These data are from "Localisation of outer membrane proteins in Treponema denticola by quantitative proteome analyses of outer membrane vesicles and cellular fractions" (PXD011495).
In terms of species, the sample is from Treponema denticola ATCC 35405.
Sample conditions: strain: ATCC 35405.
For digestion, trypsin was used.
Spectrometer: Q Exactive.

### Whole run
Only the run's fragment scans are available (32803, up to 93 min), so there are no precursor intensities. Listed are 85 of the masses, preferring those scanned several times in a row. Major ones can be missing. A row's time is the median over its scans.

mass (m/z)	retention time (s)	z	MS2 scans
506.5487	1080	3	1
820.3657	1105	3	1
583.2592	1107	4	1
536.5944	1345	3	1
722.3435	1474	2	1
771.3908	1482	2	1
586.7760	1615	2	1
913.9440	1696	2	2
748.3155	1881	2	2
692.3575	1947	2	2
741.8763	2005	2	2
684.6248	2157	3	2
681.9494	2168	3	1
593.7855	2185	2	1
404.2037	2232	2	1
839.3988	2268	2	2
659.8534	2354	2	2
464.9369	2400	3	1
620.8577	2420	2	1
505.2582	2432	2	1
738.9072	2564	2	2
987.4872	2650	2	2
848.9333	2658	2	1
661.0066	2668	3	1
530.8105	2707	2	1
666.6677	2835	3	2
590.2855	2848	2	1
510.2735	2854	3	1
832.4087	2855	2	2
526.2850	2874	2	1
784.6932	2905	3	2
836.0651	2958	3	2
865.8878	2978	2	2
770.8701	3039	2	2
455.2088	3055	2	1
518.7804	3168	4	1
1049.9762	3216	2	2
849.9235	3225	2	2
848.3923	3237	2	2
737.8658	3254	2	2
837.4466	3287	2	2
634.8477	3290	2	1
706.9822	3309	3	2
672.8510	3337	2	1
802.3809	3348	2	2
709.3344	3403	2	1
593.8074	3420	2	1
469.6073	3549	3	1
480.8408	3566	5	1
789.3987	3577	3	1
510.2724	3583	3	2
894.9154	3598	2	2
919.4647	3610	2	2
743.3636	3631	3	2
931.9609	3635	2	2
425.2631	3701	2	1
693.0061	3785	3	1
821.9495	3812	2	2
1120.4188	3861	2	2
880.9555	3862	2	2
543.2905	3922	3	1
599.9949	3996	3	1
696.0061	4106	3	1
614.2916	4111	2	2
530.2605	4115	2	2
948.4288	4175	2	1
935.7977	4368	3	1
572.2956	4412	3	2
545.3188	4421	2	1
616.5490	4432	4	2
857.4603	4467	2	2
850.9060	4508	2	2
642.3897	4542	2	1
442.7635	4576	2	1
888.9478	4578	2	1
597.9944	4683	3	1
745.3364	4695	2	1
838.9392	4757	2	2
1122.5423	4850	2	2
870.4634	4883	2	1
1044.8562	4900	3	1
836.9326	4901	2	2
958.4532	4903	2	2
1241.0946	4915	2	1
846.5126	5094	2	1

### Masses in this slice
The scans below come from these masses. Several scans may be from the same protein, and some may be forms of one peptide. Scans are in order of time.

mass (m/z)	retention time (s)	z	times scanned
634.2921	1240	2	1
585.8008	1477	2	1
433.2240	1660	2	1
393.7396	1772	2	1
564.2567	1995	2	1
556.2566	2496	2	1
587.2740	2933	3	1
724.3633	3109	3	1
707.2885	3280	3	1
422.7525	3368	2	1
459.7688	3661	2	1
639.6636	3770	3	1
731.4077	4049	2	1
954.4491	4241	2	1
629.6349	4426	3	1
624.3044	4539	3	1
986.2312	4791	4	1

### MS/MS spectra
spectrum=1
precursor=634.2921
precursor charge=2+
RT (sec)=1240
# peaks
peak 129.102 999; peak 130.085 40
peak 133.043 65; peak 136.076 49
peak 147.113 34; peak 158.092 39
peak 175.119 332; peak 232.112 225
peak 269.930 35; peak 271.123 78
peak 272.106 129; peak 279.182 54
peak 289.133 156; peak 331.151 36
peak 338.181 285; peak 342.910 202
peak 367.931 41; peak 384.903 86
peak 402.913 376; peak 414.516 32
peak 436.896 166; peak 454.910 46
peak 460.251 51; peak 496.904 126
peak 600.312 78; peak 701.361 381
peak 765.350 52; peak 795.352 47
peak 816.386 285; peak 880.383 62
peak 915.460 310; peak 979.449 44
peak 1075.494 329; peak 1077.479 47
Possible identities:
1. KC[+57.0215]VDTGM[+15.9949]GVER (confidence 98%)
From: Alanine--tRNA ligase (alaS, P61708)
Ions assigned: {"175.119": "y1", "460.251": "y4", "765.350": "y7", "880.383": "y8", "979.449": "y9", "289.133": "b2", "331.151": "b6(2+)", "158.092": "y1-17", "600.312": "y6-64", "701.361": "y7-64", "816.386": "y8-64", "271.123": "b2-18", "272.106": "b2-17", "133.043": "immonium C(cam)"}

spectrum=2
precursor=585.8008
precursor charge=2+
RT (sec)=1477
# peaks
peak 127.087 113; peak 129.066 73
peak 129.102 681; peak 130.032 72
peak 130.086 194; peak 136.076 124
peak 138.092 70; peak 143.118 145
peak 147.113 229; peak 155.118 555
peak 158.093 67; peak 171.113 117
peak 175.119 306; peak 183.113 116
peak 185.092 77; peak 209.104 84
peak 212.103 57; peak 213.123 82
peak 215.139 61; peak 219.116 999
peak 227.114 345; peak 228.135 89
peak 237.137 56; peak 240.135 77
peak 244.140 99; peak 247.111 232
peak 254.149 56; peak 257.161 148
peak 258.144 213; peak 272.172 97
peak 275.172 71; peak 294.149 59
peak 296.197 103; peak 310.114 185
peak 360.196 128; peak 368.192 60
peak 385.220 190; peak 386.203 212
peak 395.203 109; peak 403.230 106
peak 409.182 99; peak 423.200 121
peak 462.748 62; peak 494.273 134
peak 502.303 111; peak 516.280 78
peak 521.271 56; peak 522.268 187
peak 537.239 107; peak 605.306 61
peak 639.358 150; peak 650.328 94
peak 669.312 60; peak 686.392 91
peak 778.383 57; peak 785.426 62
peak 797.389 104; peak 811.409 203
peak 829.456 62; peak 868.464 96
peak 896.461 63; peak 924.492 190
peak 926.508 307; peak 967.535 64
Possible identities:
1. M[+15.9949]VLGDHVQQK (confidence 99%)
From: Alanine--tRNA ligase (alaS, P61708)
Ions assigned: {"147.113": "y1", "275.172": "y2", "403.230": "y3", "502.303": "y4", "639.358": "y5", "811.409": "y7", "924.492": "y8", "462.748": "y8(2+)", "247.111": "b2", "360.196": "b3", "129.102": "y1-18", "130.086": "y1-17", "257.161": "y2-18", "258.144": "y2-17", "385.220": "y3-18", "386.203": "y3-17", "183.113": "b2-64", "296.197": "b3-64", "605.306": "b6-64", "219.116": "a2", "310.114": "internal GDH", "409.182": "internal GDHV", "423.200": "internal LGDH"}

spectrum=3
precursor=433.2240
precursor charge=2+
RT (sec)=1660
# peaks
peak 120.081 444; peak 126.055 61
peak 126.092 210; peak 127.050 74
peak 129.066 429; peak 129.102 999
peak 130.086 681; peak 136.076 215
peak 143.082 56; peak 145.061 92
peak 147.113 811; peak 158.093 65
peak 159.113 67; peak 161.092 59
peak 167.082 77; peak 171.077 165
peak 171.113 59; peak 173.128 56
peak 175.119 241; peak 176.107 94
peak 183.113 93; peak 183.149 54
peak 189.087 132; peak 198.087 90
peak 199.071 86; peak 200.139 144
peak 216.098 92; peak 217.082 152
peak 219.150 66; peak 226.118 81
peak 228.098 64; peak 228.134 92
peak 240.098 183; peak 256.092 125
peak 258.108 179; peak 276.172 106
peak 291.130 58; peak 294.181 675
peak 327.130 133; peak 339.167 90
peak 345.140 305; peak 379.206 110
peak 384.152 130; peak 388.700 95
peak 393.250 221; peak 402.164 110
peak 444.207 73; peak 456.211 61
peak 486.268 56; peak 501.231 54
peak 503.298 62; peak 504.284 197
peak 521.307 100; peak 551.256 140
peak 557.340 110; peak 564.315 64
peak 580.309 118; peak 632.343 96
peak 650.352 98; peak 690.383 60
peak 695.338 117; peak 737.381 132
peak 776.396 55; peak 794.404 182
Possible identities:
1. AGSEQVFK (confidence 99%)
From: Alanine--tRNA ligase (alaS, P61708)
Ions assigned: {"147.113": "y1", "294.181": "y2", "393.250": "y3", "521.307": "y4", "650.352": "y5", "737.381": "y6", "794.404": "y7", "129.066": "b2", "216.098": "b3", "345.140": "b4", "129.102": "y1-18", "130.086": "y1-17", "276.172": "y2-18", "503.298": "y4-18", "504.284": "y4-17", "632.343": "y5-18", "776.396": "y7-18", "388.700": "y7-18(2+)", "198.087": "b3-18", "327.130": "b4-18", "127.050": "internal GS-18", "145.061": "internal GS", "189.087": "internal SE-28", "199.071": "internal SE-18", "200.139": "internal QV-28", "217.082": "internal SE", "228.134": "internal QV", "240.098": "internal EQ-18", "258.108": "internal EQ", "402.164": "internal GSEQ", "444.207": "internal SEQV", "120.081": "immonium F"}

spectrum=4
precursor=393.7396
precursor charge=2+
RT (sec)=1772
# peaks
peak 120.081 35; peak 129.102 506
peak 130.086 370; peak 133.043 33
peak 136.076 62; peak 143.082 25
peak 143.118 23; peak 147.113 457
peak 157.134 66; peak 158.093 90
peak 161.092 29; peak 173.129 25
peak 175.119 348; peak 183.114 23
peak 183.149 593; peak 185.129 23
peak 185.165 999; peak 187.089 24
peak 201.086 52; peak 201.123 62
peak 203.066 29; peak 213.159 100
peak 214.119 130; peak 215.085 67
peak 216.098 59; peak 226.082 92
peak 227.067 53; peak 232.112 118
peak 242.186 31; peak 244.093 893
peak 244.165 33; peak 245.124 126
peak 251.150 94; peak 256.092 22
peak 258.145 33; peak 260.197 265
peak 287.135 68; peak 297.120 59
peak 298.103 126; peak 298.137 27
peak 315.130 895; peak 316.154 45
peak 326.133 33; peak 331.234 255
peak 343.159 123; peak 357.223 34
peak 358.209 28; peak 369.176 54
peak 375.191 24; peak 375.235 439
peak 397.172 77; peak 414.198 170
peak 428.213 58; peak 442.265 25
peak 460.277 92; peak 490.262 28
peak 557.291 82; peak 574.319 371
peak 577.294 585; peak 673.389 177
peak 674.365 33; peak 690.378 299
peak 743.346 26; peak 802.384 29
Possible identities:
1. LVNEAIK (confidence 99%)
From: Alanine--tRNA ligase (alaS, P61708)
Ions assigned: {"147.113": "y1", "260.197": "y2", "331.234": "y3", "460.277": "y4", "574.319": "y5", "673.389": "y6", "213.159": "b2", "129.102": "y1-18", "130.086": "y1-17", "242.186": "y2-18", "442.265": "y4-18", "557.291": "y5-17", "185.165": "a2", "297.120": "internal NEA-18", "315.130": "internal NEA", "343.159": "internal VNE", "414.198": "internal VNEA", "428.213": "internal NEAI"}

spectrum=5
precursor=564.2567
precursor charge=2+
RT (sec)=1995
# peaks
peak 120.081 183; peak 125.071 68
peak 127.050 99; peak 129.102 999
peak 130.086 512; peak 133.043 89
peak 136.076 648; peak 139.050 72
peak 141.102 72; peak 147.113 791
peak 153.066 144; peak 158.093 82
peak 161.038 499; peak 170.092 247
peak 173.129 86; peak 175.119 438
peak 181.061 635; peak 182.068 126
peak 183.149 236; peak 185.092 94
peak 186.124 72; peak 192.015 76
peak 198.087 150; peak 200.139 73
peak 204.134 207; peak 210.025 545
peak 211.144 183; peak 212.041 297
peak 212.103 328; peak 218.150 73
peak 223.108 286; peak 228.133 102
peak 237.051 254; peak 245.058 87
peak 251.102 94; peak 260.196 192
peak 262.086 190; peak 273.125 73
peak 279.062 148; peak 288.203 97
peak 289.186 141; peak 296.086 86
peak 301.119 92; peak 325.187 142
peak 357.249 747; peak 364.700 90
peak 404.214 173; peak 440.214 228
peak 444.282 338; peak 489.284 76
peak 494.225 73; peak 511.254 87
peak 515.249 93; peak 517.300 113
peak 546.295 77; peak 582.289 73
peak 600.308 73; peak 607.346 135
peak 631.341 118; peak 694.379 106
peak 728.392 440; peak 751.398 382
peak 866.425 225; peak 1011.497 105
Possible identities:
1. NM[+15.9949]DGSYSPLK (confidence 99%)
From: Alanine--tRNA ligase (alaS, P61708)
Ions assigned: {"147.113": "y1", "260.196": "y2", "357.249": "y3", "444.282": "y4", "607.346": "y5", "694.379": "y6", "751.398": "y7", "866.425": "y8", "262.086": "b2", "129.102": "y1-18", "130.086": "y1-17", "198.087": "b2-64", "245.058": "b2-17", "136.076": "immonium Y"}

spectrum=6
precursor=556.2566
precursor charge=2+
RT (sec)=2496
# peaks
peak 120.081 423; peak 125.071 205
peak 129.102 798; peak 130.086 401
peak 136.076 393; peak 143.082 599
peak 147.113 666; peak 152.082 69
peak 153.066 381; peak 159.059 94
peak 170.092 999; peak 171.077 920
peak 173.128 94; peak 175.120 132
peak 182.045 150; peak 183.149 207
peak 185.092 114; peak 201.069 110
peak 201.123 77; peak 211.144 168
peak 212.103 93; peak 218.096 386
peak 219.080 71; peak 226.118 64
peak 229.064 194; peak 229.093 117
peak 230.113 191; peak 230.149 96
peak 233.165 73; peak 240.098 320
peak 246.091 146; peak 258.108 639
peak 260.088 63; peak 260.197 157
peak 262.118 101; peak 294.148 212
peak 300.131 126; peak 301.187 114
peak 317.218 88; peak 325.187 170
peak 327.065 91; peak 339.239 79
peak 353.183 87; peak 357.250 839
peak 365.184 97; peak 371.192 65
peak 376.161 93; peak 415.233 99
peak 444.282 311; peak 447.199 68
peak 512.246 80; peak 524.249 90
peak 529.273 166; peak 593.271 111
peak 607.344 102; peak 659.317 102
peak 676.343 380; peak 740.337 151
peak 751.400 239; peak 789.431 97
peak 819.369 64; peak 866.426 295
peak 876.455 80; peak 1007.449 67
Against scan 5, this peptide measures about 16.00 Da lighter. The peaks in common include scan 5's y1, y2, y3, y4, y5, y7 and y8. Moved by the same mass: that scan's b2 to 246.091.
Possible identities:
1. NMDGSYSPLK (confidence 99%)
From: Alanine--tRNA ligase (alaS, P61708)
Ions assigned: {"147.113": "y1", "260.197": "y2", "357.250": "y3", "444.282": "y4", "607.344": "y5", "751.400": "y7", "866.426": "y8", "246.091": "b2", "129.102": "y1-18", "130.086": "y1-17", "339.239": "y3-18", "229.064": "b2-17", "218.096": "a2", "260.088": "internal DGS", "136.076": "immonium Y"}

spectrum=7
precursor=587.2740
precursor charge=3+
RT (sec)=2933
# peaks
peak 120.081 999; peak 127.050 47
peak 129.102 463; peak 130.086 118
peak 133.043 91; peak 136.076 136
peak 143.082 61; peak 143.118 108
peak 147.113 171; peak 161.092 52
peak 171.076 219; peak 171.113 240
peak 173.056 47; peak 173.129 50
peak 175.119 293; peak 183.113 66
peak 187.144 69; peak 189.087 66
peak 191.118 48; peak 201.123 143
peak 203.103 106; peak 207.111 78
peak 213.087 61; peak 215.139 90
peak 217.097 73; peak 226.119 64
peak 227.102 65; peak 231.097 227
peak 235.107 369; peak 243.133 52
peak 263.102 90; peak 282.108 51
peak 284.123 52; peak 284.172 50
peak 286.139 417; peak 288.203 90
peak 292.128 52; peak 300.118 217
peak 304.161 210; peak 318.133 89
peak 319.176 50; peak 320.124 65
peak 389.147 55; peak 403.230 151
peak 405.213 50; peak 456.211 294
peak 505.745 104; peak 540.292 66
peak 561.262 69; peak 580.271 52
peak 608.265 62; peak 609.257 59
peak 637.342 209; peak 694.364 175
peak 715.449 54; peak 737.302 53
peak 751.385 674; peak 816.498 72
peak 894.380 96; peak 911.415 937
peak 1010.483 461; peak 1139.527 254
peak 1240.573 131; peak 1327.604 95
Possible identities:
1. IGDFSTEVC[+57.0215]GGPHVER (confidence 99%)
From: Alanine--tRNA ligase (alaS, P61708)
Ions assigned: {"175.119": "y1", "304.161": "y2", "403.230": "y3", "540.292": "y4", "637.342": "y5", "319.176": "y5(2+)", "694.364": "y6", "751.385": "y7", "911.415": "y8", "456.211": "y8(2+)", "1010.483": "y9", "505.745": "y9(2+)", "1139.527": "y10", "1240.573": "y11", "1327.604": "y12", "171.113": "b2", "286.139": "b3", "894.380": "y8-17", "561.262": "y10-18(2+)", "143.118": "a2", "161.092": "internal ST-28", "171.076": "internal ST-18", "173.056": "internal GD", "189.087": "internal ST", "203.103": "internal TE-28", "207.111": "internal FS-28", "213.087": "internal TE-18", "217.097": "internal FS-18", "231.097": "internal TE", "235.107": "internal FS", "263.102": "internal DF", "320.124": "internal GDF", "389.147": "internal EVC[+57.0215]", "120.081": "immonium F", "133.043": "immonium C(cam)"}

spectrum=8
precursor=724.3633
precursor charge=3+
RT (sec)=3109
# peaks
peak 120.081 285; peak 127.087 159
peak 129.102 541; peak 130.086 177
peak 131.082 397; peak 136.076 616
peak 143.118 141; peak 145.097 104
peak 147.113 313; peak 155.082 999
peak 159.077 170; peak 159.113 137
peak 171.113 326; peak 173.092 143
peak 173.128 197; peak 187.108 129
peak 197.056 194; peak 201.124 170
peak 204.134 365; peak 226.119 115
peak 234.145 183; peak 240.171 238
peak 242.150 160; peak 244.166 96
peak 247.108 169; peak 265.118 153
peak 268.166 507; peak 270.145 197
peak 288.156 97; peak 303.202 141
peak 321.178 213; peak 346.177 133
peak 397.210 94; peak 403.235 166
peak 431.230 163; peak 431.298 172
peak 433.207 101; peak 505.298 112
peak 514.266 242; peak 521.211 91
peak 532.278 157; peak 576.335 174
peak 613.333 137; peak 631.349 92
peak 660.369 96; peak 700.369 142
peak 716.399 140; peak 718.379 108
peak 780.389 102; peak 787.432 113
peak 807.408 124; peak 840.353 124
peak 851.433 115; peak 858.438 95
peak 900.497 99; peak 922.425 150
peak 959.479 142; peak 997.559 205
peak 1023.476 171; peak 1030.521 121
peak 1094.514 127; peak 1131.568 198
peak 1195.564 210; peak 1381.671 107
Possible identities: not identified

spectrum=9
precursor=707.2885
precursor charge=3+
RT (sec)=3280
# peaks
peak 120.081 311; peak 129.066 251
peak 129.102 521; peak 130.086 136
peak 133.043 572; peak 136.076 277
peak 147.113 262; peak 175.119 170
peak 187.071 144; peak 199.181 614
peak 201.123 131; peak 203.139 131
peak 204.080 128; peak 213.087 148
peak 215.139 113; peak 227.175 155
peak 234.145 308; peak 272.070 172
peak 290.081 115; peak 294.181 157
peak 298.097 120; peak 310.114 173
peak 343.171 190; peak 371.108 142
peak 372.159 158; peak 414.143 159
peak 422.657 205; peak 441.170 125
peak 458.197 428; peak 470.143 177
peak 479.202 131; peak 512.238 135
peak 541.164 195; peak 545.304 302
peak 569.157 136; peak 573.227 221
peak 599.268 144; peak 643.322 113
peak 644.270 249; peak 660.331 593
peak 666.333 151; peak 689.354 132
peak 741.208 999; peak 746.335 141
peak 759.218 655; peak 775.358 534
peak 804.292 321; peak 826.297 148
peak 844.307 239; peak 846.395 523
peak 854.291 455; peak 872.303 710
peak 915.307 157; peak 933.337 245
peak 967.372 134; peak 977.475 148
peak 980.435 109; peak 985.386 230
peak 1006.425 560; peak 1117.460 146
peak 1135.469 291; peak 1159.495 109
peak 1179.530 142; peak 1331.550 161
Possible identities:
1. EC[+57.0215]C[+57.0215]HGDLLEC[+57.0215]ADDRADLA (confidence 99%)
Ions assigned: {"203.139": "y2", "545.304": "y5", "660.331": "y6", "775.358": "y7", "846.395": "y8", "1006.425": "y9", "1135.469": "y10", "290.081": "b2", "759.218": "b6", "872.303": "b7", "985.386": "b8", "1117.460": "y10-18", "272.070": "b2-18", "569.157": "b4-18", "741.208": "b6-18", "371.108": "b6-18(2+)", "854.291": "b7-18", "967.372": "b8-18", "844.307": "a7", "187.071": "internal AD", "199.181": "internal LL-28", "227.175": "internal LL", "298.097": "internal C[+57.0215]H", "310.114": "internal HGD", "343.171": "internal DRA", "458.197": "internal ADDR", "470.143": "internal C[+57.0215]HGD", "133.043": "immonium C(cam)"}

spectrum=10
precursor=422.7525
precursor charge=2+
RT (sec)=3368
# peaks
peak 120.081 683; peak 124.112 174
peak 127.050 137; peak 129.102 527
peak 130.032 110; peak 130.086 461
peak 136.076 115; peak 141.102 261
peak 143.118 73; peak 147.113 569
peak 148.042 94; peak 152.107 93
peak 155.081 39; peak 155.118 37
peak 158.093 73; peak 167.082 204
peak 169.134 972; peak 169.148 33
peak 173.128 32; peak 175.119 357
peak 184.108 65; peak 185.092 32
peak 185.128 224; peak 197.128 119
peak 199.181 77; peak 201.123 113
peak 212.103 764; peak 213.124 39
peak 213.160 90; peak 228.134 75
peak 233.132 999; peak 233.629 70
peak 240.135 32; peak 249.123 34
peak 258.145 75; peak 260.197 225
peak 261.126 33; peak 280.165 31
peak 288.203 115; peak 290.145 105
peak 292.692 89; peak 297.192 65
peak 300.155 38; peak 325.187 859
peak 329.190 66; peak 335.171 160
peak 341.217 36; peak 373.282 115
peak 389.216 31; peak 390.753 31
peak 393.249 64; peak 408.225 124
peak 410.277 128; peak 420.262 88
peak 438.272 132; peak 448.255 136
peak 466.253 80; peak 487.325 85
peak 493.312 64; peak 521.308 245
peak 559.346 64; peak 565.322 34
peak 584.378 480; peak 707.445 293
Possible identities:
1. M[+15.9949]LPNLLK (confidence 99%)
From: Alanine--tRNA ligase (alaS, P61708)
Ions assigned: {"147.113": "y1", "260.197": "y2", "373.282": "y3", "487.325": "y4", "584.378": "y5", "292.692": "y5(2+)", "261.126": "b2", "129.102": "y1-18", "130.086": "y1-17", "197.128": "b2-64", "408.225": "b4-64", "521.308": "b5-64", "233.132": "a2", "390.753": "parent-64(2+)", "325.187": "internal LPN", "341.217": "internal NLL", "438.272": "internal LPNL"}

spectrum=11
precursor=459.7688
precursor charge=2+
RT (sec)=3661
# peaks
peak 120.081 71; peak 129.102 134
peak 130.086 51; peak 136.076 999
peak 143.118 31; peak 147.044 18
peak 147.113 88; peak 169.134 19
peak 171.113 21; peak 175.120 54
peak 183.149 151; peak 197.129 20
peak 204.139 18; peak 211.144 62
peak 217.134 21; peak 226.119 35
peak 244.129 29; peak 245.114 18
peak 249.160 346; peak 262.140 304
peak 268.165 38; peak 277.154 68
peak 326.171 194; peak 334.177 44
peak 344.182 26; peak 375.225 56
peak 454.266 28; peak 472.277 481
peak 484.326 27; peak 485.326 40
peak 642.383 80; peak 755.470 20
Possible identities:
1. YLGIPIDK (confidence 99%)
From: Alanine--tRNA ligase (alaS, P61708)
Ions assigned: {"147.113": "y1", "262.140": "y2", "375.225": "y3", "472.277": "y4", "642.383": "y6", "755.470": "y7", "277.154": "b2", "334.177": "b3", "129.102": "y1-18", "130.086": "y1-17", "244.129": "y2-18", "245.114": "y2-17", "454.266": "y4-18", "249.160": "a2", "143.118": "internal LG-28", "171.113": "internal LG", "183.149": "internal IP-28", "211.144": "internal IP", "268.165": "internal GIP", "326.171": "internal PID", "136.076": "immonium Y"}

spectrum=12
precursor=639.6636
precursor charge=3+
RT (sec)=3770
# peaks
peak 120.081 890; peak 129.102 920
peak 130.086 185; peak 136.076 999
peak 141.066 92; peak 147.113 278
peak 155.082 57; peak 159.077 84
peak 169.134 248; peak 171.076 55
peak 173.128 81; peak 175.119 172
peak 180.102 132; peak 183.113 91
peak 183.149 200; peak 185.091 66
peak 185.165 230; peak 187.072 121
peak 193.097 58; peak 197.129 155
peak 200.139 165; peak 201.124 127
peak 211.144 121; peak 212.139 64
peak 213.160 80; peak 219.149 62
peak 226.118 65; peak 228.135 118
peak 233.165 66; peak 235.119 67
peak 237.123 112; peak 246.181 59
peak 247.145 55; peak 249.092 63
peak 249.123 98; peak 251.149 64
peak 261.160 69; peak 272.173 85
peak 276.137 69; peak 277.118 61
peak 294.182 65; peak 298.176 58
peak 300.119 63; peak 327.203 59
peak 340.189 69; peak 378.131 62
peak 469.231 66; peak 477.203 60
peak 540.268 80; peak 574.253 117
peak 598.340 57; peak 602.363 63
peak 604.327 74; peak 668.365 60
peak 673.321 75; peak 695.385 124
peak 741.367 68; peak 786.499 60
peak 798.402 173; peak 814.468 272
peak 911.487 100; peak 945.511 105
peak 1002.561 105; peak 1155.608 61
Possible identities:
1. ADLPVTM[+15.9949]EVMPLEEAKK (confidence 90%)
From: Alanine--tRNA ligase (alaS, P61708)
Ions assigned: {"147.113": "y1", "604.327": "y5", "814.468": "y7", "945.511": "y8", "187.072": "b2", "129.102": "y1-18", "130.086": "y1-17", "1155.608": "y10-18", "159.077": "a2"}

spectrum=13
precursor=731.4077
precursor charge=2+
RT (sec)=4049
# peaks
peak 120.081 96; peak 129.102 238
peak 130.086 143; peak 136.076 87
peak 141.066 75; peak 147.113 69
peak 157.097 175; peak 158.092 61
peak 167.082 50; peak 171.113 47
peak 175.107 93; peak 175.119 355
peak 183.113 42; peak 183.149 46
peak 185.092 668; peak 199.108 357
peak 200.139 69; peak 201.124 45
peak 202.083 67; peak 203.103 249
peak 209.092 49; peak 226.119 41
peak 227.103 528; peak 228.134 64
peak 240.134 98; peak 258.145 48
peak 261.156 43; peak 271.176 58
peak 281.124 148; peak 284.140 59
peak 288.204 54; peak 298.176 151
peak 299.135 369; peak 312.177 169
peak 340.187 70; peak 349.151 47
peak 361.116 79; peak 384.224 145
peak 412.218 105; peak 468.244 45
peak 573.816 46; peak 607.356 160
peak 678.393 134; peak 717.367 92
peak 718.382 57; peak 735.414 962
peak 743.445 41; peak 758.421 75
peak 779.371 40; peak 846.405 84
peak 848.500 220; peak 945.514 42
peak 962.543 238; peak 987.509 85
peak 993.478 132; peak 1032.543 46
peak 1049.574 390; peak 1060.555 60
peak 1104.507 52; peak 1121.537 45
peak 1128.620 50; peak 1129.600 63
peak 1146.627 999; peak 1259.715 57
Possible identities:
1. TTLPSNIGAGYVLR (confidence 99%)
From: Alanine--tRNA ligase (alaS, P61708)
Ions assigned: {"175.119": "y1", "288.204": "y2", "607.356": "y5", "678.393": "y6", "735.414": "y7", "848.500": "y8", "962.543": "y9", "1049.574": "y10", "1146.627": "y11", "573.816": "y11(2+)", "1259.715": "y12", "203.103": "b2", "158.092": "y1-17", "271.176": "y2-17", "718.382": "y7-17", "945.514": "y9-17", "1032.543": "y10-17", "1128.620": "y11-18", "1129.600": "y11-17", "185.092": "b2-18", "298.176": "b3-18", "175.107": "a2", "171.113": "internal IG", "200.139": "internal NI-28", "202.083": "internal SN", "228.134": "internal NI", "281.124": "internal PSN-18", "299.135": "internal PSN", "349.151": "internal GAGY", "412.218": "internal LPSN", "136.076": "immonium Y"}

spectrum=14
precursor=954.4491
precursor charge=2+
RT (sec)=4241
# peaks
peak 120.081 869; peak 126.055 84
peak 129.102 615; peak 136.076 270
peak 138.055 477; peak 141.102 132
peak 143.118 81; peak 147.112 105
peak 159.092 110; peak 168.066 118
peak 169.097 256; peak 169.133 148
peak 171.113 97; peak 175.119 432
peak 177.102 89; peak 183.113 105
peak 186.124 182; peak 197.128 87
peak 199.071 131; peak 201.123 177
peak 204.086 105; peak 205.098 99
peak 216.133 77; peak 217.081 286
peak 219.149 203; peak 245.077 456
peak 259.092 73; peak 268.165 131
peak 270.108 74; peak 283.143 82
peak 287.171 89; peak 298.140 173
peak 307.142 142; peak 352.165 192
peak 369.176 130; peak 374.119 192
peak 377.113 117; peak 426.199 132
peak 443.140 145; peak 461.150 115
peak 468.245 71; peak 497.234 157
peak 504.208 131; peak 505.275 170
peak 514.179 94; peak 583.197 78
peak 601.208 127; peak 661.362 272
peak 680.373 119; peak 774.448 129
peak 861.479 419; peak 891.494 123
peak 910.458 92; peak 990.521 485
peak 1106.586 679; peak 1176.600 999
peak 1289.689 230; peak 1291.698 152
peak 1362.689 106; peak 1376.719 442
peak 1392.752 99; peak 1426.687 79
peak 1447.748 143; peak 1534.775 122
Possible identities:
1. DEESASIWESLGVSKDR (confidence 99%)
From: Alanine--tRNA ligase (alaS, P61708)
Ions assigned: {"175.119": "y1", "505.275": "y4", "661.362": "y6", "774.448": "y7", "861.479": "y8", "990.521": "y9", "1176.600": "y10", "1289.689": "y11", "1376.719": "y12", "1447.748": "y13", "1534.775": "y14", "245.077": "b2", "374.119": "b3", "461.150": "b4", "443.140": "b4-18", "514.179": "b5-18", "601.208": "b6-18", "217.081": "a2", "143.118": "internal LG-28", "171.113": "internal LG", "183.113": "internal SI-18", "201.123": "internal SI", "216.133": "internal SK", "259.092": "internal EE", "159.092": "immonium W"}

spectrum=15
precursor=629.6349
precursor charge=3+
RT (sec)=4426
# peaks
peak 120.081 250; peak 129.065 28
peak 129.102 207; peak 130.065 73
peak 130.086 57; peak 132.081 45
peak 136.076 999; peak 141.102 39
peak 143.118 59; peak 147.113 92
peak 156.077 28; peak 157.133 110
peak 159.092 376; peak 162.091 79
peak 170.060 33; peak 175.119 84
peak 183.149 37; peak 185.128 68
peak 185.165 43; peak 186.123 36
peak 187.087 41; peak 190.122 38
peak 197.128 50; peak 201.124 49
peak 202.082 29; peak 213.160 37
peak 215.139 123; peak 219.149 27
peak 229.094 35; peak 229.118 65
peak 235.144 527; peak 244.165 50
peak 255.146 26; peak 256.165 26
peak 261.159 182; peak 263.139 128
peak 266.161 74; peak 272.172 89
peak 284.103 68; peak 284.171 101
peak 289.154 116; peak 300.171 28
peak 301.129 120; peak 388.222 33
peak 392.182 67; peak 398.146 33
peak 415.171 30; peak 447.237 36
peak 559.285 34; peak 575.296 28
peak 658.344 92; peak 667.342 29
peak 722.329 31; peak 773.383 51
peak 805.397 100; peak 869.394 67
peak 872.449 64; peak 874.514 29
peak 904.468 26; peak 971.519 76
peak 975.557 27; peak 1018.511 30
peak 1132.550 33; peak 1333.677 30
Possible identities:
1. YVEIWNNVFM[+15.9949]QYHK (confidence 99%)
From: Alanine--tRNA ligase (alaS, P61708)
Ions assigned: {"147.113": "y1", "284.171": "y2", "447.237": "y3", "575.296": "y4", "722.329": "y5", "869.394": "y6", "263.139": "b2", "392.182": "b3", "805.397": "b6", "1018.511": "b8", "129.102": "y1-18", "130.086": "y1-17", "266.161": "y2-18", "904.468": "y7-64", "1132.550": "y9-64", "235.144": "a2", "201.124": "internal VE-28", "229.094": "internal NN", "229.118": "internal VE", "300.171": "internal IW", "301.129": "internal WN", "415.171": "internal WNN", "120.081": "immonium F", "136.076": "immonium Y", "159.092": "immonium W"}

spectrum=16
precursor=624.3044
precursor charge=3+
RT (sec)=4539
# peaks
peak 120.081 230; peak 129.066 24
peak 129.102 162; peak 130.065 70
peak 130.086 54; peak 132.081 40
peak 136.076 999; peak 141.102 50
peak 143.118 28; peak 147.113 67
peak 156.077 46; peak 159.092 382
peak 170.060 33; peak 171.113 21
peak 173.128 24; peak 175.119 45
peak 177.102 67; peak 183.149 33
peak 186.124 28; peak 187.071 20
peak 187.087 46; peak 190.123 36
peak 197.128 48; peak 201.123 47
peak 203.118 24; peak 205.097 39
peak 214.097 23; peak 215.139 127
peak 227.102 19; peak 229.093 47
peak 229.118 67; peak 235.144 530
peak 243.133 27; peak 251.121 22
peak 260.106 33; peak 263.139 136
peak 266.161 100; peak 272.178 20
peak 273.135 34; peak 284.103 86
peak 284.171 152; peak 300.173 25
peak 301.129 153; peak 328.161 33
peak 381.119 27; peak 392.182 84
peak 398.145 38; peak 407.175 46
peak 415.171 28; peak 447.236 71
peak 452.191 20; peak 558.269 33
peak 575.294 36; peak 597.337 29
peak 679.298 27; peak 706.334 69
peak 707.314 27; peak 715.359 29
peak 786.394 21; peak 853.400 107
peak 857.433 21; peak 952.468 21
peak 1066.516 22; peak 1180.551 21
Against scan 15, this peptide measures about 15.99 Da lighter. Shared peaks include that scan's b2, b3, y1, y2, y3 and y4. Moved by the same mass: scan 15's y5 to 706.334, y6 to 853.400.
Possible identities:
1. YVEIWNNVFMQYHK (confidence 99%)
From: Alanine--tRNA ligase (alaS, P61708)
Ions assigned: {"147.113": "y1", "284.171": "y2", "447.236": "y3", "575.294": "y4", "706.334": "y5", "853.400": "y6", "952.468": "y7", "1066.516": "y8", "1180.551": "y9", "263.139": "b2", "392.182": "b3", "129.102": "y1-18", "130.086": "y1-17", "266.161": "y2-18", "558.269": "y4-17", "235.144": "a2", "201.123": "internal VE-28", "215.139": "internal EI-28", "229.093": "internal NN", "229.118": "internal VE", "243.133": "internal EI", "260.106": "internal MQ", "272.178": "internal IW-28", "273.135": "internal WN-28", "300.173": "internal IW", "301.129": "internal WN", "328.161": "internal NNV", "407.175": "internal FMQ", "415.171": "internal WNN", "120.081": "immonium F", "136.076": "immonium Y", "159.092": "immonium W"}

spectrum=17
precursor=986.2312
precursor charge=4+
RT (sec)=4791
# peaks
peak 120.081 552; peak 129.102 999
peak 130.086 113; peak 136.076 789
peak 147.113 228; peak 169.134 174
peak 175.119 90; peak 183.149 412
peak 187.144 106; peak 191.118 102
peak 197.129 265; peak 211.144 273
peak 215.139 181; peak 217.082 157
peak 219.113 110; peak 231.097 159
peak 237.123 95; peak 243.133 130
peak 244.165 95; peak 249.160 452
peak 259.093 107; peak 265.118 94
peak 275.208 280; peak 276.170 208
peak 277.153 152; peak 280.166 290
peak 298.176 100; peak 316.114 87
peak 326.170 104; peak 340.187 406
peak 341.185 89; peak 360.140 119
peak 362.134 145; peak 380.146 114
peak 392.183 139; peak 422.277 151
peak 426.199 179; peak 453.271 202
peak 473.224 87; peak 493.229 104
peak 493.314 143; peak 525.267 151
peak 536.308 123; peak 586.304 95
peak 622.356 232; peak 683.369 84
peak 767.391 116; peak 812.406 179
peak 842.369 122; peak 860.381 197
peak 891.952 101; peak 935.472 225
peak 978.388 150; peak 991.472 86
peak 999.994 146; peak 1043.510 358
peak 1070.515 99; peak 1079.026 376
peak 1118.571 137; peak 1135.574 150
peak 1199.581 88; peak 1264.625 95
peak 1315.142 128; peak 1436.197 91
Possible identities:
1. LYDTYGFPIELTEELASESGLTVNREEFDEAFKK isolated at M+1 (confidence 99%)
From: Alanine--tRNA ligase (alaS, P61708)
Ions assigned: {"147.113": "y1", "275.208": "y2", "422.277": "y3", "493.314": "y4", "622.356": "y5", "891.952": "y15(2+)", "935.472": "y16(2+)", "999.994": "y17(2+)", "1043.510": "y18(2+)", "1079.026": "y19(2+)", "1135.574": "y20(2+)", "1264.625": "y22(2+)", "1315.142": "y23(2+)", "1436.197": "y25(2+)", "277.153": "b2", "392.183": "b3", "493.229": "b4", "860.381": "b7", "1070.515": "b9", "129.102": "y1-18", "130.086": "y1-17", "991.472": "y17-17(2+)", "842.369": "b7-18", "249.160": "a2", "183.149": "internal PI-28", "187.144": "internal LT-28", "191.118": "internal AF-28", "197.129": "internal LT-18", "211.144": "internal PI", "215.139": "internal LT", "217.082": "internal DT", "219.113": "internal AF", "231.097": "internal TE", "237.123": "internal TY-28", "243.133": "internal IE", "259.093": "internal EE", "265.118": "internal TY", "276.170": "internal FK", "316.114": "internal DEA", "340.187": "internal PIE", "360.140": "internal TEE", "362.134": "internal YDT-18", "380.146": "internal YDT", "453.271": "internal PIEL", "473.224": "internal ELTE", "120.081": "immonium F", "136.076": "immonium Y"}

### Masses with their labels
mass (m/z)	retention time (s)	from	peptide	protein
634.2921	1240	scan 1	KC[+57.0215]VDTGM[+15.9949]GVER	alaS
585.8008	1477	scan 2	M[+15.9949]VLGDHVQQK	alaS
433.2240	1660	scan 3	AGSEQVFK	alaS
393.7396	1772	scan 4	LVNEAIK	alaS
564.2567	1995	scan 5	NM[+15.9949]DGSYSPLK	alaS
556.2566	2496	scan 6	NMDGSYSPLK	alaS
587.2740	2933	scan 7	IGDFSTEVC[+57.0215]GGPHVER	alaS
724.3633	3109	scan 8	not assigned	-
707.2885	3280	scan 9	EC[+57.0215]C[+57.0215]HGDLLEC[+57.0215]ADDRADLA	-
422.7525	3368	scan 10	M[+15.9949]LPNLLK	alaS
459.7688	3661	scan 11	YLGIPIDK	alaS
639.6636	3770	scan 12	ADLPVTM[+15.9949]EVMPLEEAKK	alaS
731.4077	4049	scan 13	TTLPSNIGAGYVLR	alaS
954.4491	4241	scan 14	DEESASIWESLGVSKDR	alaS
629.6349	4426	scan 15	YVEIWNNVFM[+15.9949]QYHK	alaS
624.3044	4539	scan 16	YVEIWNNVFMQYHK	alaS
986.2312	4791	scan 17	LYDTYGFPIELTEELASESGLTVNREEFDEAFKK isolated at M+1	alaS

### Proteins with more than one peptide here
- Scans 1, 2, 3, 4, 5, 6, 7, 10, 11, 12, 13, 14, 15, 16 and 17: 13 peptides of Alanine--tRNA ligase (alaS, P61708). These scans cover residues 117-124, 139-155, 203-226, 228-238, 299-312, 382-388, 402-435, 442-449, 475-484, 514-537 and 557-572 of its 600 residues.